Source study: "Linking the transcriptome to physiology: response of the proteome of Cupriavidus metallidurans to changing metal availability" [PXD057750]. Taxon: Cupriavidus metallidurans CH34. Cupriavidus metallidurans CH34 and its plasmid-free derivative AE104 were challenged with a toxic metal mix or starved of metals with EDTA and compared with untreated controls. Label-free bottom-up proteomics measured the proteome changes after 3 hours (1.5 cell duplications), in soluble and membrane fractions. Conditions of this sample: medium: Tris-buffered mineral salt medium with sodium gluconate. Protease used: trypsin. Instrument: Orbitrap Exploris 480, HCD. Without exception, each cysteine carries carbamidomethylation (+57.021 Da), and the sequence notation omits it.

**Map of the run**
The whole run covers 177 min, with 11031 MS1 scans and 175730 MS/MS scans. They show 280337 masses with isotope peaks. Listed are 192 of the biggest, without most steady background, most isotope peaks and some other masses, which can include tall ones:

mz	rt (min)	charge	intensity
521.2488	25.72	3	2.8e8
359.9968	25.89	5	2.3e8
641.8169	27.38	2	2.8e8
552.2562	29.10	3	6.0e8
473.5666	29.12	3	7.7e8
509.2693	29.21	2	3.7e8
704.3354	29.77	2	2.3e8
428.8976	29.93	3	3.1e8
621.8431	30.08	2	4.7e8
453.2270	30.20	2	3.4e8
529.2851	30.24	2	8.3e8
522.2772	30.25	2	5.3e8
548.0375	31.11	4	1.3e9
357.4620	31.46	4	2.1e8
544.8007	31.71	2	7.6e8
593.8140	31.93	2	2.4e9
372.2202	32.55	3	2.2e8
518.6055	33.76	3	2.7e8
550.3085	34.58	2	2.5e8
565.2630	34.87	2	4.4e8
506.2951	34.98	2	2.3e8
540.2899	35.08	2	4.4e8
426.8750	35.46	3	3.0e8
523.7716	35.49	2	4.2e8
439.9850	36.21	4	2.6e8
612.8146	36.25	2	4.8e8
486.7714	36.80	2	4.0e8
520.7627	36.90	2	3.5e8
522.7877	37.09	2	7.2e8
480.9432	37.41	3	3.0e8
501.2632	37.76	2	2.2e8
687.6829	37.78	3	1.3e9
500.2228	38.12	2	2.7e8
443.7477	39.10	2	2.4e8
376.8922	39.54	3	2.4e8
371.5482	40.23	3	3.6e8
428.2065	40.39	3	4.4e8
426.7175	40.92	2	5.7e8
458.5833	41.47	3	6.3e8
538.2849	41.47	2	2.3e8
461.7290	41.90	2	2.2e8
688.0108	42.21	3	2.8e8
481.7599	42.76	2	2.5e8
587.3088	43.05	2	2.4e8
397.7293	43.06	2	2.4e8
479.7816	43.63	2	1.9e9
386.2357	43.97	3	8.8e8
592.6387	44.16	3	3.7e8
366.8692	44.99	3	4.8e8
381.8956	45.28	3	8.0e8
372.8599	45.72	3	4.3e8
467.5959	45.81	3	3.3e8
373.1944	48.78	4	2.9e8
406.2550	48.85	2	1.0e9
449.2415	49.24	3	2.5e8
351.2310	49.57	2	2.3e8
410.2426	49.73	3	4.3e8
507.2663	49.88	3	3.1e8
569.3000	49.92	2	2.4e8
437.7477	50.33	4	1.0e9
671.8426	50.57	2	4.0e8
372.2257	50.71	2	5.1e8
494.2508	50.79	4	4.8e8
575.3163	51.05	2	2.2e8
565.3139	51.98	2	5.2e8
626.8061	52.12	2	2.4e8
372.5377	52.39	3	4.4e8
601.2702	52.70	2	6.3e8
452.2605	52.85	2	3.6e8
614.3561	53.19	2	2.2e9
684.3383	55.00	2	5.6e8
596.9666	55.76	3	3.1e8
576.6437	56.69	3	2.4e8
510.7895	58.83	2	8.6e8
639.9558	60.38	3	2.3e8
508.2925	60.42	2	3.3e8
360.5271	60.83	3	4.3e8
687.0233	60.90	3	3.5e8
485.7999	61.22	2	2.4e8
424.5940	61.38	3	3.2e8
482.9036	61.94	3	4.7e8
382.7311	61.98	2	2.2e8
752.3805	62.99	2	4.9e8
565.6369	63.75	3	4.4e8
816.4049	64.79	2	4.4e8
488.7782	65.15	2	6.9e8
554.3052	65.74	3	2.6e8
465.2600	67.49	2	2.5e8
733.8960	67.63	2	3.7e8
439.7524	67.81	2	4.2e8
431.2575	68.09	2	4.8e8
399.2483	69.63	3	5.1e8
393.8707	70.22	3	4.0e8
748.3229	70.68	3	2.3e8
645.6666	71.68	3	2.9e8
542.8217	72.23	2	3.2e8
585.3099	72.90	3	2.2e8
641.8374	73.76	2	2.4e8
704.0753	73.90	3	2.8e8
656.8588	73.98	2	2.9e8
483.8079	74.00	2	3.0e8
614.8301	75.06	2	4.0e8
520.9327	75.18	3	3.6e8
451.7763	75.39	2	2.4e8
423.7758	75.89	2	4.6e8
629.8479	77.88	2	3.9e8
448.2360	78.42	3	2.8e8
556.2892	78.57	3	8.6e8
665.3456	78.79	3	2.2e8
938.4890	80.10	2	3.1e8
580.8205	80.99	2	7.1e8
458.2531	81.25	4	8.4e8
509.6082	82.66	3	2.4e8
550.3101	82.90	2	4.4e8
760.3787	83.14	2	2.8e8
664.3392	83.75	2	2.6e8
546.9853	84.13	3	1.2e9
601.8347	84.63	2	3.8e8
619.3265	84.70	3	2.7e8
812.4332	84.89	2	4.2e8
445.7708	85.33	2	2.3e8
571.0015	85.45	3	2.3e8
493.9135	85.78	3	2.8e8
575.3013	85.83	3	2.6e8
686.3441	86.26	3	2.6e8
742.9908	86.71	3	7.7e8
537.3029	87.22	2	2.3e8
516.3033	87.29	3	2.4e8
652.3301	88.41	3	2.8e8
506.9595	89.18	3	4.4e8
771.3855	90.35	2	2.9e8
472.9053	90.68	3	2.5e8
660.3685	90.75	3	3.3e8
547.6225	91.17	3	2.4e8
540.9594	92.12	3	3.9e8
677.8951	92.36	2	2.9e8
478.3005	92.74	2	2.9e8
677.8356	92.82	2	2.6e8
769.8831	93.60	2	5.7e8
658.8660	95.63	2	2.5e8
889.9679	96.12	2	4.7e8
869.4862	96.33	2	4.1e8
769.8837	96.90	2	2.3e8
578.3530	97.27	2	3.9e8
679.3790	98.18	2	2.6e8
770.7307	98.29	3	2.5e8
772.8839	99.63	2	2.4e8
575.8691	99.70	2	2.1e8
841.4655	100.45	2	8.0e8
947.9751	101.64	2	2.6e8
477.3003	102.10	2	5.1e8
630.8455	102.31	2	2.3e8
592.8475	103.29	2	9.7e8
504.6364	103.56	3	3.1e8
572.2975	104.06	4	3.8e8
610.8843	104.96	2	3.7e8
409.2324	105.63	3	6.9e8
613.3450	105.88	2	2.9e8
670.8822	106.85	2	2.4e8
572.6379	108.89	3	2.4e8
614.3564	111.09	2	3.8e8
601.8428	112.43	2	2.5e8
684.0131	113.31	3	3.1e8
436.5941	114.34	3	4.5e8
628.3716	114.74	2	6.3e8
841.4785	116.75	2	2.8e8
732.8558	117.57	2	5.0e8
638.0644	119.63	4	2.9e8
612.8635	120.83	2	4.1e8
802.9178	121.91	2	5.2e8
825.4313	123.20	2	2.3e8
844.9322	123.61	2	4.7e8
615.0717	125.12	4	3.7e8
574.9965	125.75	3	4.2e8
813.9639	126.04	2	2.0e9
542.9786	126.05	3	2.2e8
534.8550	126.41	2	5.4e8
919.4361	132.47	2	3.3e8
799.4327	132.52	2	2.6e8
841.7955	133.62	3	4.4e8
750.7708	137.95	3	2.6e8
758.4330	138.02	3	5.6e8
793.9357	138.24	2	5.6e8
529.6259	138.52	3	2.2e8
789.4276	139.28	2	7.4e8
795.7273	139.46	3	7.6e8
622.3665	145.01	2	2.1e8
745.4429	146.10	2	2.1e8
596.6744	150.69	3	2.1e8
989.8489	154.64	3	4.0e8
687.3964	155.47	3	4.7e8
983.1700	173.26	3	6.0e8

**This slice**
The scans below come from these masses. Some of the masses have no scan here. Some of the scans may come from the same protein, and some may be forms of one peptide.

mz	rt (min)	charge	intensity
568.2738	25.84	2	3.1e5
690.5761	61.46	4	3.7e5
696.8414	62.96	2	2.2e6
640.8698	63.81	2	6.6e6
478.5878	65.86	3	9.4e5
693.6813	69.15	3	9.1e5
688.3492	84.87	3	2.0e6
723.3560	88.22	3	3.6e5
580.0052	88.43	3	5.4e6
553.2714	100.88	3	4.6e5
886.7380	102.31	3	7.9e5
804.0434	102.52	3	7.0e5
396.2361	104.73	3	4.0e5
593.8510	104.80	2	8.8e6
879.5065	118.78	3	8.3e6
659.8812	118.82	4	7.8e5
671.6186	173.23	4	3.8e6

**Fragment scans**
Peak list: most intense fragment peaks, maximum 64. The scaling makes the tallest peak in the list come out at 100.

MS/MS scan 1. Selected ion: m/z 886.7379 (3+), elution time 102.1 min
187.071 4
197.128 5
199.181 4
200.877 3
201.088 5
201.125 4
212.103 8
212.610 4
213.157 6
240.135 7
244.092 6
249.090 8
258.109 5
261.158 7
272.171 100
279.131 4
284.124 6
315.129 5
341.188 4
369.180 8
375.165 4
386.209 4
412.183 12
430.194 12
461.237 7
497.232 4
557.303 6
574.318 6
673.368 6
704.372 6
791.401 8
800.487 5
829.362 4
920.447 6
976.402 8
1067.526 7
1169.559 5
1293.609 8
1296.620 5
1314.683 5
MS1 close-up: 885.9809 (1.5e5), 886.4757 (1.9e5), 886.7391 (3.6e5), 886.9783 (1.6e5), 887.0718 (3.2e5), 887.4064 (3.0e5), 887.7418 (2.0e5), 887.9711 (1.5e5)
Explained peaks: [(272.171, "y2"), (557.303, "y5"), (704.372, "y6"), (791.401, "y7"), (920.447, "y8"), (1296.620, "y11"), (249.090, "b2"), (976.402, "b9-18"), (201.088, "internal AE"), (240.135, "internal APA"), (244.092, "internal QD"), (258.109, "internal EQ"), (315.129, "internal DQA"), (412.183, "internal DQAP"), (430.194, "internal AEQT"), (497.232, "internal PAAEQ")]
Peptide matches:
1. TM(ox)TTTQDQAPAAEQTFESFGLDPR (0.90)

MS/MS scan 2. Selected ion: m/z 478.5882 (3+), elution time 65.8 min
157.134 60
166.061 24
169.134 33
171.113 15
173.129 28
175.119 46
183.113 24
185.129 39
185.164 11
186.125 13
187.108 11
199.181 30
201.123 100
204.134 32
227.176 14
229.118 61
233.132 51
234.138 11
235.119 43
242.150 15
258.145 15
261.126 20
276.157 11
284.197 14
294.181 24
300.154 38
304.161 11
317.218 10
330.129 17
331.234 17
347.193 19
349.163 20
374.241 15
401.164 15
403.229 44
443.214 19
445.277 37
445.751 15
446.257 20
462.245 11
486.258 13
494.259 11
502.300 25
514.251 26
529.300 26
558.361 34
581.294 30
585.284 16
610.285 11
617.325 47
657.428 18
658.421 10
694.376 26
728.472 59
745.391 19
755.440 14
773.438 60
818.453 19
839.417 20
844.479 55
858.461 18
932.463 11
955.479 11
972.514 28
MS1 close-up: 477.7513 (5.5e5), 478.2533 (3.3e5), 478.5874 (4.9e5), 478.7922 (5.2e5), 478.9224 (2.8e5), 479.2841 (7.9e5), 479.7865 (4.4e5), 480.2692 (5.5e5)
Explained peaks: [(175.119, "y1"), (304.161, "y2"), (403.229, "y3"), (502.300, "y4"), (617.325, "y5"), (745.391, "y6"), (858.461, "y7"), (972.514, "y8"), (462.245, "b5"), (932.463, "b9"), (955.479, "y8-17")]
Peptide matches:
1. GGLPHNLQDVVER (0.99)
Probable second peptide in the scan: VEAVLAGLGK (2+), giving y2 204.134, b2 229.118, b3 300.154, y3 317.218, y4 374.241, y5 445.277, y6 558.361, y7 657.428, y8 728.472

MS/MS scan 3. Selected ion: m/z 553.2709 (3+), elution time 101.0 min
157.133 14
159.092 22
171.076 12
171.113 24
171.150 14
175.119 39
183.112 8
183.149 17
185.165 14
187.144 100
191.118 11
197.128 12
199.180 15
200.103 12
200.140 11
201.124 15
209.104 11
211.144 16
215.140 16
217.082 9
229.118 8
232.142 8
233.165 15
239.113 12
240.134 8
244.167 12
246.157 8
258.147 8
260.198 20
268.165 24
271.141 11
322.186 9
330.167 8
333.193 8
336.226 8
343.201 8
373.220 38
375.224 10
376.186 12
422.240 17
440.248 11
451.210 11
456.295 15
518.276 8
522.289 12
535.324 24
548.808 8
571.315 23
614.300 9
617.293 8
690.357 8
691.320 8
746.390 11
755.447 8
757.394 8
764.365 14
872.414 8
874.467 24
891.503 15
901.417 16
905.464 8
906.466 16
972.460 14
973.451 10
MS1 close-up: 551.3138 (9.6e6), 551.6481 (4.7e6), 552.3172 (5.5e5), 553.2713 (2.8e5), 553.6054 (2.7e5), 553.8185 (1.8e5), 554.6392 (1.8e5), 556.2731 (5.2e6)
Explained peaks: [(175.119, "y1"), (373.220, "y3"), (617.293, "y5"), (764.365, "y6"), (901.417, "y7"), (451.210, "y7(2+)"), (972.460, "y8"), (171.113, "b2"), (757.394, "b7"), (244.167, "a3"), (330.167, "internal TDL"), (159.092, "immonium W")]
Peptide matches:
1. AVTDLWAHFEDPTR (0.99)

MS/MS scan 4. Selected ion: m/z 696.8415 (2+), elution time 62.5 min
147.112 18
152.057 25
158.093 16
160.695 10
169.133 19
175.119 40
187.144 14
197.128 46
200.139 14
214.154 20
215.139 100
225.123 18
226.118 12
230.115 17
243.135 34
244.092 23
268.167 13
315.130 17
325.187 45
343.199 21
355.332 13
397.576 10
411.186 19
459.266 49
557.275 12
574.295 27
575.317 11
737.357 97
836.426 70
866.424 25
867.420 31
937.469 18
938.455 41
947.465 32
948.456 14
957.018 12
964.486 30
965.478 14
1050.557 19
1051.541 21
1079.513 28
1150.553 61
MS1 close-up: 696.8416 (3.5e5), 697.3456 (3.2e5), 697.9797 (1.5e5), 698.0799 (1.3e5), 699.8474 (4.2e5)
Explained peaks: [(175.119, "y1"), (459.266, "y4"), (574.295, "y5"), (737.357, "y6"), (836.426, "y7"), (964.486, "y8"), (1079.513, "y9"), (1150.553, "y10"), (243.135, "b2"), (158.093, "y1-17"), (947.465, "y8-17"), (225.123, "b2-18"), (411.186, "b4-18"), (215.139, "a2"), (244.092, "internal DQ"), (315.130, "internal ADQ")]
Peptide matches:
1. ELADQVYDNVAR (0.99)

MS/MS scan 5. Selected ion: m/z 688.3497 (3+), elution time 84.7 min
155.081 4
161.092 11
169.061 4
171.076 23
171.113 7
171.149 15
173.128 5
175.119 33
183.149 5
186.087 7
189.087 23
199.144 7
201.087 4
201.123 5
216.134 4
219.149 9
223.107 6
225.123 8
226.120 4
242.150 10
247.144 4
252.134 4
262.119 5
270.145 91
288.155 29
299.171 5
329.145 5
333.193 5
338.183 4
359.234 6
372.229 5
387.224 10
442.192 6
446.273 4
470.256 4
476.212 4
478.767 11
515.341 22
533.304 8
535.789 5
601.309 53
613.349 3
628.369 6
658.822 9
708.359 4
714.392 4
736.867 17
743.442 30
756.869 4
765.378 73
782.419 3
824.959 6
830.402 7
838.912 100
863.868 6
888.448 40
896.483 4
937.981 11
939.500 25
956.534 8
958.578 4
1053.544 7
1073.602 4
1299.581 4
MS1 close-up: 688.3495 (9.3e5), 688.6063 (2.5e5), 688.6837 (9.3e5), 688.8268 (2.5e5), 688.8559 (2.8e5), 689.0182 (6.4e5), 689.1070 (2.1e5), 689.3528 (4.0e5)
Explained peaks: [(175.119, "y1"), (515.341, "y4"), (956.534, "y8"), (478.767, "y8(2+)"), (535.789, "y9(2+)"), (601.309, "y10(2+)"), (658.822, "y11(2+)"), (708.359, "y12(2+)"), (736.867, "y13(2+)"), (765.378, "y14(2+)"), (838.912, "y15(2+)"), (888.448, "y16(2+)"), (937.981, "y17(2+)"), (189.087, "b2"), (288.155, "b3"), (387.224, "b4"), (714.392, "y6-17"), (939.500, "y8-17"), (470.256, "y8-17(2+)"), (1053.544, "y9-17"), (756.869, "y14-17(2+)"), (830.402, "y15-17(2+)"), (171.076, "b2-18"), (270.145, "b3-18"), (161.092, "a2"), (171.149, "internal VV-28"), (173.128, "internal TV-28"), (199.144, "internal VV"), (201.123, "internal TV"), (219.149, "internal VF-28"), (226.120, "internal PQ"), (247.144, "internal VF"), (262.119, "internal FGG"), (329.145, "internal GGVD"), (442.192, "internal PQTD")]
Peptide matches:
1. STVVFGGVDMNPQTDALRR (0.99)

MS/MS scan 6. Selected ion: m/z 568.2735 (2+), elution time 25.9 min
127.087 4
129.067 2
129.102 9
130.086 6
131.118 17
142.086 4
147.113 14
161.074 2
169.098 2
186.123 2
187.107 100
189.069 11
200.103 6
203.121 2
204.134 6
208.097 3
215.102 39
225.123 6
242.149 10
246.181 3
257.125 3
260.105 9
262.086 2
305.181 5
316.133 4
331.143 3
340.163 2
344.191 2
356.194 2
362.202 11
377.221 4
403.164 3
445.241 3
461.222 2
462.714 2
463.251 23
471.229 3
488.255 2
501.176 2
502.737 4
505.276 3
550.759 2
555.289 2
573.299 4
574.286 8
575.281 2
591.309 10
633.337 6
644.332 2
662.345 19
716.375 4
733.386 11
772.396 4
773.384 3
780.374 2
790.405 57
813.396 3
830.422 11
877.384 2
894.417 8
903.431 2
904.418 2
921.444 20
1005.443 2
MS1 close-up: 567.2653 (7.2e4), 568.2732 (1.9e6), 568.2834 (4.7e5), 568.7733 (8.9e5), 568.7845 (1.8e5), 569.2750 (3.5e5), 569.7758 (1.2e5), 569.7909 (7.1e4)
Explained peaks: [(147.113, "y1"), (204.134, "y2"), (305.181, "y3"), (362.202, "y4"), (463.251, "y5"), (591.309, "y6"), (662.345, "y7"), (733.386, "y8"), (790.405, "y9"), (921.444, "y10"), (461.222, "y10(2+)"), (215.102, "b2"), (403.164, "b4"), (129.102, "y1-18"), (130.086, "y1-17"), (186.123, "y2-18"), (344.191, "y4-18"), (445.241, "y5-18"), (573.299, "y6-18"), (574.286, "y6-17"), (644.332, "y7-18"), (772.396, "y9-18"), (773.384, "y9-17"), (903.431, "y10-18"), (904.418, "y10-17"), (187.107, "a2"), (129.067, "internal GA"), (161.074, "internal MG-28"), (189.069, "internal MG"), (200.103, "internal AQ"), (260.105, "internal MGA"), (331.143, "internal MGAA")]
Peptide matches:
1. DVMGAAQTGTGK (0.99)

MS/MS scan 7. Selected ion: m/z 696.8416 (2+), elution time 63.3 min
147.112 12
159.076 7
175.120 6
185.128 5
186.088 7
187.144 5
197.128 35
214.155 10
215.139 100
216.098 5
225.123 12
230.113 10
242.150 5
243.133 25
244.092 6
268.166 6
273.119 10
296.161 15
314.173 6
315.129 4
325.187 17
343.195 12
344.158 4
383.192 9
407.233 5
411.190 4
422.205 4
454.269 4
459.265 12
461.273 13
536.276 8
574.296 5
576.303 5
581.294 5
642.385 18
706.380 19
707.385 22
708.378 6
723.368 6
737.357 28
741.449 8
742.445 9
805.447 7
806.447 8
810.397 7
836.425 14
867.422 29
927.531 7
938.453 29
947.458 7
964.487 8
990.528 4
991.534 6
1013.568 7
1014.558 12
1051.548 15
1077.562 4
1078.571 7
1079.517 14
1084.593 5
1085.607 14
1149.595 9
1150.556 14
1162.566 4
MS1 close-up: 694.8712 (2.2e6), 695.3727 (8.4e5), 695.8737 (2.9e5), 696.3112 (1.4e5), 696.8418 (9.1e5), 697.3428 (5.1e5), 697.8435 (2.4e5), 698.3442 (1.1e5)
The same precursor as scan 4. Shared peaks include scan 4's y1, y4, y5, y6, y7, y8, y9 and y10.
Explained peaks: [(175.120, "y1"), (459.265, "y4"), (574.296, "y5"), (737.357, "y6"), (836.425, "y7"), (964.487, "y8"), (1079.517, "y9"), (1150.556, "y10"), (243.133, "b2"), (314.173, "b3"), (947.458, "y8-17"), (225.123, "b2-18"), (296.161, "b3-18"), (411.190, "b4-18"), (215.139, "a2"), (315.129, "internal ADQ")]
Peptide matches:
1. ELADQVYDNVAR (0.99)
Probable second peptide in the scan: EIASGQVGIEM(ox)LK (2+), giving y1 147.112, y3 407.233, y4 536.276, y6 706.380, y7 805.447, y9 990.528, y10 1077.562

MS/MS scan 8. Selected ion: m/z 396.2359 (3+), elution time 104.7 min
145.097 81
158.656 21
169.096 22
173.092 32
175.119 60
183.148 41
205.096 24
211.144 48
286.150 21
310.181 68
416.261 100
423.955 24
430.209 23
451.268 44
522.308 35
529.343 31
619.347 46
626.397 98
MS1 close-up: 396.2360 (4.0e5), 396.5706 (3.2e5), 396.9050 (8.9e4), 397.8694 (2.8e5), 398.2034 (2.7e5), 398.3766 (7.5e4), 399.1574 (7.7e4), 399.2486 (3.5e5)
Explained peaks: [(175.119, "y1"), (416.261, "y3"), (529.343, "y4"), (626.397, "y5"), (173.092, "b2"), (286.150, "y2-17"), (430.209, "b5-18"), (145.097, "a2"), (183.148, "internal LP-28"), (205.096, "internal GF"), (211.144, "internal LP")]
Peptide matches:
1. TAGFALPIIQR (0.99)

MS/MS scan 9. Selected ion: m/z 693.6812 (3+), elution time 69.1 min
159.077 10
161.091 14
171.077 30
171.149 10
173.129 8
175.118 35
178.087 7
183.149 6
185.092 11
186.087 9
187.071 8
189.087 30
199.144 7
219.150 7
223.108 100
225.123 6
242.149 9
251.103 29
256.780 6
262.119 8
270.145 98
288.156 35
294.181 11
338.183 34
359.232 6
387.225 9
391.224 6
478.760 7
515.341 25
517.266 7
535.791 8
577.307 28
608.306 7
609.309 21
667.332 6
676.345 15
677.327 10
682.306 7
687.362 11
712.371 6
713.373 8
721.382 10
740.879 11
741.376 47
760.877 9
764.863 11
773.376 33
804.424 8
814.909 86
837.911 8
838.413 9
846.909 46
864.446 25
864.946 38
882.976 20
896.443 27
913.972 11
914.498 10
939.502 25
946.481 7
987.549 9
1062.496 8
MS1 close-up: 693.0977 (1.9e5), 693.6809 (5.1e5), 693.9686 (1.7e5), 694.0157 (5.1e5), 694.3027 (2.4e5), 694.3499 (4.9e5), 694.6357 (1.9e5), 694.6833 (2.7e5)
Relative to scan 5, the neutral mass is about 15.99 Da heavier. Shared peaks include scan 5's b2, b3, b4, y1, y4, y8(2+) and y9(2+). Shifted by that mass, divided by the ion's charge: that scan's y10(2+) to 609.309, y14(2+) to 773.376, y15(2+) to 846.909, y16(2+) to 896.443.
Explained peaks: [(175.118, "y1"), (515.341, "y4"), (478.760, "y8(2+)"), (535.791, "y9(2+)"), (609.309, "y10(2+)"), (773.376, "y14(2+)"), (846.909, "y15(2+)"), (896.443, "y16(2+)"), (189.087, "b2"), (288.156, "b3"), (387.225, "b4"), (939.502, "y8-17"), (577.307, "y10-64(2+)"), (741.376, "y14-64(2+)"), (764.863, "y14-17(2+)"), (814.909, "y15-64(2+)"), (837.911, "y15-18(2+)"), (864.446, "y16-64(2+)"), (171.077, "b2-18"), (270.145, "b3-18"), (161.091, "a2"), (359.232, "a4"), (159.077, "internal DA-28"), (171.149, "internal VV-28"), (187.071, "internal DA"), (199.144, "internal VV"), (262.119, "internal FGG"), (838.413, "y15-18(2+) iso1"), (864.946, "y16-64(2+) iso1")]
Peptide matches:
1. STVVFGGVDM(ox)NPQTDALRR (0.99)

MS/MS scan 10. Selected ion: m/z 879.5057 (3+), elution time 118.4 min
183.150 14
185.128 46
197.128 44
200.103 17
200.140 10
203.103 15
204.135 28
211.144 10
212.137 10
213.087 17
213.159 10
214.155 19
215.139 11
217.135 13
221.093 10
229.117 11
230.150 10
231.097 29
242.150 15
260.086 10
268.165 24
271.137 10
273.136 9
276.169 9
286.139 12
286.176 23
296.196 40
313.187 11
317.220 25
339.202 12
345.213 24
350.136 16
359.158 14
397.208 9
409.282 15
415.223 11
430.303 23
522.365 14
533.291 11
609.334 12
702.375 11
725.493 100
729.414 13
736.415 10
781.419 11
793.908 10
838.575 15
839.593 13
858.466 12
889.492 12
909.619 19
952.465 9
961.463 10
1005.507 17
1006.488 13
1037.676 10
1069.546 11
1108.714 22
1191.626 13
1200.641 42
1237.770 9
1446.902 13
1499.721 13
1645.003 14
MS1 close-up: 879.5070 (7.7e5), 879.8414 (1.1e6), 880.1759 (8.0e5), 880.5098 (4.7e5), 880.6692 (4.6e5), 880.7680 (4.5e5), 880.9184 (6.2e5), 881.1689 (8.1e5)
Explained peaks: [(204.135, "y2"), (317.220, "y3"), (430.303, "y4"), (725.493, "y7"), (838.575, "y8"), (909.619, "y9"), (1037.676, "y10"), (1108.714, "y11"), (1446.902, "y14"), (1645.003, "y16"), (185.128, "b2"), (286.176, "b3"), (415.223, "b4"), (268.165, "b3-18"), (397.208, "b4-18"), (296.196, "internal PVV"), (313.187, "internal IQA"), (339.202, "internal PIQ"), (359.158, "internal TEQ"), (409.282, "internal IPVV"), (522.365, "internal PVVLL"), (609.334, "internal PIQAQA")]
Peptide matches:
1. ALTEQGYTKPTPIQAQAIPVVLLGK (0.99)

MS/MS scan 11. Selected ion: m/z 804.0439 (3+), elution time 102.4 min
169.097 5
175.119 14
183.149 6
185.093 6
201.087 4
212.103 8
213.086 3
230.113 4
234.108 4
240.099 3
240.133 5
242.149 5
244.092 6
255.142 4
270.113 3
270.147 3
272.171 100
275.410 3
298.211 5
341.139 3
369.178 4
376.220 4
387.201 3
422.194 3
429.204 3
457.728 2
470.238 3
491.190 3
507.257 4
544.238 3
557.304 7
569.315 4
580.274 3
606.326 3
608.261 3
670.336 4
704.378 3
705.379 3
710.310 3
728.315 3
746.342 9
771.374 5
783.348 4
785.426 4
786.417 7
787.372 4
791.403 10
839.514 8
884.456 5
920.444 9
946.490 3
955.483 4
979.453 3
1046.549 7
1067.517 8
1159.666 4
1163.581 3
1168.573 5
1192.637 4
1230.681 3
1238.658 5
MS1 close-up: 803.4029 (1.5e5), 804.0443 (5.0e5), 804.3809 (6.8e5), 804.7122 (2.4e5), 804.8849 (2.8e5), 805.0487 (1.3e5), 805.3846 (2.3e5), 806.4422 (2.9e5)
Against scan 1, this peptide measures about 248.08 Da lighter. Recurring here: that scan's y2, y5, y6, y7 and y8.
Explained peaks: [(175.119, "y1"), (272.171, "y2"), (387.201, "y3"), (557.304, "y5"), (704.378, "y6"), (791.403, "y7"), (920.444, "y8"), (1067.517, "y9"), (1168.573, "y10"), (746.342, "b7"), (255.142, "y2-17"), (270.147, "y5-18(2+)"), (185.093, "b2-18"), (728.315, "b7-18"), (169.097, "internal AP"), (201.087, "internal AE"), (212.103, "internal TQ-18"), (213.086, "internal DP"), (230.113, "internal TQ"), (240.133, "internal APA"), (244.092, "internal QD"), (369.178, "internal PAAE")]
Peptide matches:
1. TTTQDQAPAAEQTFESFGLDPR (0.90)

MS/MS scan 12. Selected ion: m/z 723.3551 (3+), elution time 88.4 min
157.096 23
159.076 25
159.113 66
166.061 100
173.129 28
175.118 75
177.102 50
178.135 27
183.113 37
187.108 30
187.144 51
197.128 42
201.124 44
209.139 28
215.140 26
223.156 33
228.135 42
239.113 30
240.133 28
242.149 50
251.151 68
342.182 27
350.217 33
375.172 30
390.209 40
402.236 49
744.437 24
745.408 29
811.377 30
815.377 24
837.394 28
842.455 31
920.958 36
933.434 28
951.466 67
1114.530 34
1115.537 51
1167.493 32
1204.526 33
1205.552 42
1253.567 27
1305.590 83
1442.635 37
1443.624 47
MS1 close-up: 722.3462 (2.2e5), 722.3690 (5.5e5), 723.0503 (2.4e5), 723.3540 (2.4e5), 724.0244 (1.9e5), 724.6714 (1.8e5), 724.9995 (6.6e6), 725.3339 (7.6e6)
Explained peaks: [(175.118, "y1"), (390.209, "y3"), (815.377, "y6"), (1204.526, "y10"), (1305.590, "y11"), (1442.635, "y12"), (187.108, "b2"), (933.434, "y17-17(2+)"), (159.113, "a2"), (228.135, "internal VGA")]
Peptide matches:
1. VSVGAVNVHTGNFAYFDNTR (0.90)

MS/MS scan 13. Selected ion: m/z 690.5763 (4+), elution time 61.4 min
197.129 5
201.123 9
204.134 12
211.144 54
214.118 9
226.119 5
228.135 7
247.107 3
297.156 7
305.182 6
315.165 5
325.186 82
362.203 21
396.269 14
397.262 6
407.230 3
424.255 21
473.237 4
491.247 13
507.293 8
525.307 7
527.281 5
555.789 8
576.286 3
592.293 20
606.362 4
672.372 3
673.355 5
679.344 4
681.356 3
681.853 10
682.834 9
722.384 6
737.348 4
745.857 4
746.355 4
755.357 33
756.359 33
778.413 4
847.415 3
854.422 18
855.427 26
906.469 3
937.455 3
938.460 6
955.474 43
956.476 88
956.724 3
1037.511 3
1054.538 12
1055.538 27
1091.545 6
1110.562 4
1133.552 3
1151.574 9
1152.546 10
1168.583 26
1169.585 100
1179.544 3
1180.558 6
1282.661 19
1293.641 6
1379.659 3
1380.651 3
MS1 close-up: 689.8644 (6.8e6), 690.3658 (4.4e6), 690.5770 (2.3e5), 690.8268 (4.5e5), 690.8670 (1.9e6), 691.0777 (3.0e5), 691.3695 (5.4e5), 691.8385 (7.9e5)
Explained peaks: [(722.384, "y6"), (956.476, "y8"), (527.281, "y9(2+)"), (1110.562, "y10"), (555.789, "y10(2+)"), (1379.659, "y13"), (745.857, "y14-18(2+)"), (746.355, "y14-17(2+)"), (226.119, "b3-18"), (1380.651, "y13 iso1")]
Peptide matches:
1. GSVLSEHCGQPVEPGDGPPHEAYAIR (0.60)

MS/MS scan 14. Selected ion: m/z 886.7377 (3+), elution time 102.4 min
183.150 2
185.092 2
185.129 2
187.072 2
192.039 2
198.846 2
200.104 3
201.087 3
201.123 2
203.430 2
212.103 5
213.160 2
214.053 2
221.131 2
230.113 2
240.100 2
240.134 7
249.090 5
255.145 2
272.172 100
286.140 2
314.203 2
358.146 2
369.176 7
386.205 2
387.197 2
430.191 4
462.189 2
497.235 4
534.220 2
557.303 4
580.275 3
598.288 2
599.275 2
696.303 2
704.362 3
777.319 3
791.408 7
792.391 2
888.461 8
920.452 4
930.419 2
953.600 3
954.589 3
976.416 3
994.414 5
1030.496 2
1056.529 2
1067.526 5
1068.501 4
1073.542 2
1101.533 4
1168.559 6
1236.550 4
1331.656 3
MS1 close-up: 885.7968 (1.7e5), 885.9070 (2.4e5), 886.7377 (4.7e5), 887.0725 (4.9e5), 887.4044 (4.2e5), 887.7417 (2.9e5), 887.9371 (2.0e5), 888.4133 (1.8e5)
Same precursor as scan 1 and at about the same time. Shared peaks include that scan's b2, y2, y5, y6, y7 and y8.
Explained peaks: [(272.172, "y2"), (387.197, "y3"), (557.303, "y5"), (704.362, "y6"), (791.408, "y7"), (920.452, "y8"), (1067.526, "y9"), (1168.559, "y10"), (249.090, "b2"), (994.414, "b9"), (255.145, "y2-17"), (185.092, "b2-64"), (286.140, "b3-64"), (534.220, "b5-18"), (777.319, "b7-18"), (930.419, "b9-64"), (976.416, "b9-18"), (200.104, "internal QA"), (201.087, "internal AE"), (212.103, "internal TQ-18"), (230.113, "internal TQ"), (240.134, "internal APA"), (369.176, "internal PAAE"), (430.191, "internal AEQT"), (497.235, "internal PAAEQ")]
Peptide matches:
1. TM(ox)TTTQDQAPAAEQTFESFGLDPR (0.90)

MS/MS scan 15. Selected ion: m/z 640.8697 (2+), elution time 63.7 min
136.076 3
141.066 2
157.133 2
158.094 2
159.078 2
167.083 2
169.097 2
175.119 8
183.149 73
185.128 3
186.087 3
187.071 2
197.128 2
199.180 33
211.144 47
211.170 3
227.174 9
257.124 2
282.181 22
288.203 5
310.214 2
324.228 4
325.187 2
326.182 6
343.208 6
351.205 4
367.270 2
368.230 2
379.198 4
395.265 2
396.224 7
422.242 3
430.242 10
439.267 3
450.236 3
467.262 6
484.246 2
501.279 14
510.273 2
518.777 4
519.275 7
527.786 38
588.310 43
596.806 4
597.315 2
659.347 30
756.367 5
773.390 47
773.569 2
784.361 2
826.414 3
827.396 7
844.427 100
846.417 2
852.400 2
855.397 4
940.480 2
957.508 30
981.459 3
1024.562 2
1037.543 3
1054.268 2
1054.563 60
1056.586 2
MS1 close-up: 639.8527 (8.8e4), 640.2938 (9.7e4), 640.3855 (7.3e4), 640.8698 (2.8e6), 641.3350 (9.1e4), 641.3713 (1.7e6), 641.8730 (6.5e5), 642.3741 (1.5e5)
Explained peaks: [(175.119, "y1"), (343.208, "y3"), (430.242, "y4"), (501.279, "y5"), (588.310, "y6"), (659.347, "y7"), (773.390, "y8"), (844.427, "y9"), (957.508, "y10"), (1054.563, "y11"), (527.786, "y11(2+)"), (227.174, "b2"), (324.228, "b3"), (158.094, "y1-17"), (326.182, "y3-17"), (484.246, "y5-17"), (756.367, "y8-17"), (826.414, "y9-18"), (827.396, "y9-17"), (940.480, "y10-17"), (1037.543, "y11-17"), (518.777, "y11-18(2+)"), (519.275, "y11-17(2+)"), (199.180, "a2"), (141.066, "internal AS-18"), (157.133, "internal LA-28"), (159.078, "internal AS"), (169.097, "internal PA"), (183.149, "internal LP-28"), (185.128, "internal LA"), (186.087, "internal AN"), (211.144, "internal LP"), (257.124, "internal ANA"), (282.181, "internal PLA"), (395.265, "internal LPLA"), (396.224, "internal PLAN"), (467.262, "internal PLANA")]
Peptide matches:
1. LLPLANASASPAR (0.99)

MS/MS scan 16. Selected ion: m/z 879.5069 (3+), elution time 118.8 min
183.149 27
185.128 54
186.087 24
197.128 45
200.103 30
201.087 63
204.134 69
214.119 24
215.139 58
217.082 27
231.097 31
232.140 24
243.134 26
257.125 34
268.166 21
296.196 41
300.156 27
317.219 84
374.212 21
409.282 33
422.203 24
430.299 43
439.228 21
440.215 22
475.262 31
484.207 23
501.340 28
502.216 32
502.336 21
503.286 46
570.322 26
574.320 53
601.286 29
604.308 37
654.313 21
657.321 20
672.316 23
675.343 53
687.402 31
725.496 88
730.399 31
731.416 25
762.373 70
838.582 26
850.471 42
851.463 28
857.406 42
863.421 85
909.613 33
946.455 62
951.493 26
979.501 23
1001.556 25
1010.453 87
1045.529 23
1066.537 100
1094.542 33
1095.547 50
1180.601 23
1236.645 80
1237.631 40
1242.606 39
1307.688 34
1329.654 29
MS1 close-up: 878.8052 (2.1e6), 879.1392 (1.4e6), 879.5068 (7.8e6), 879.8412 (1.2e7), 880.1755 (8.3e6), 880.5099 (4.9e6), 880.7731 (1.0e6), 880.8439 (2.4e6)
Same precursor as scan 10 and at about the same time. Recurring here: that scan's b2, y2, y3, y4, y7, y8 and y9.
Explained peaks: [(204.134, "y2"), (317.219, "y3"), (430.299, "y4"), (725.496, "y7"), (838.582, "y8"), (909.613, "y9"), (185.128, "b2"), (268.166, "b3-18")]
Peptide matches:
1. ALTEQGYTKPTPIQAQAIPVVLLGK (0.90)
Probable second peptide in the scan: QGATVIGTATSESGAAGISEYLAGEGLK (3+), giving b2 186.087, b3 257.125, y5 503.286, b6 570.322, y6 574.320, y7 687.402, y8 850.471, y10 1066.537, y12 1236.645, y13 1307.688

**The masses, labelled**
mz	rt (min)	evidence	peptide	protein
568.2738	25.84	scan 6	DVMGAAQTGTGK	rhlE
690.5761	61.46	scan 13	GSVLSEHCGQPVEPGDGPPHEAYAIR (uncertain)	Predicted esterase of the alpha-beta hydrolase superfamily (Q1LS39), if the peptide is right
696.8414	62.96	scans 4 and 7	ELADQVYDNVAR	rhlE
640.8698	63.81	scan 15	LLPLANASASPAR	rhlE
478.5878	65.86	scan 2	GGLPHNLQDVVER	Predicted esterase of the alpha-beta hydrolase superfamily (Q1LS39)
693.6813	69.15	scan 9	STVVFGGVDM(ox)NPQTDALRR	rhlE
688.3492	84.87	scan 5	STVVFGGVDMNPQTDALRR	rhlE
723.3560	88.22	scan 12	VSVGAVNVHTGNFAYFDNTR	Predicted esterase of the alpha-beta hydrolase superfamily (Q1LS39)
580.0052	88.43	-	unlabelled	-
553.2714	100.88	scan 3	AVTDLWAHFEDPTR	Predicted esterase of the alpha-beta hydrolase superfamily (Q1LS39)
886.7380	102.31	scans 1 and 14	TM(ox)TTTQDQAPAAEQTFESFGLDPR	rhlE
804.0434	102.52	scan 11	TTTQDQAPAAEQTFESFGLDPR	rhlE
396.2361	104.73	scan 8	TAGFALPIIQR	rhlE
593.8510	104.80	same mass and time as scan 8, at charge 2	TAGFALPIIQR	rhlE
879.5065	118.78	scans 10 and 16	ALTEQGYTKPTPIQAQAIPVVLLGK	rhlE
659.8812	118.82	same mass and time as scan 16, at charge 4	ALTEQGYTKPTPIQAQAIPVVLLGK	rhlE
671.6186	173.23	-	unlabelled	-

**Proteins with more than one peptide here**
- Scans 1, 4, 5, 6, 7, 8, 9, 10, 11, 14, 15 and 16: 8 peptides of DEAD-box ATP-dependent RNA helicase RhpA (rhlE, Q1LK67). These scans cover residues 60-83, 87-147, 160-171 and 180-198 of its 556 residues.
- Scans 2, 3 and 12: 3 peptides of Predicted esterase of the alpha-beta hydrolase superfamily (Rmet_0151, Q1LS39). These scans cover residues 180-193, 223-242 and 305-317 of its 442 residues. Scan 13 may belong here too.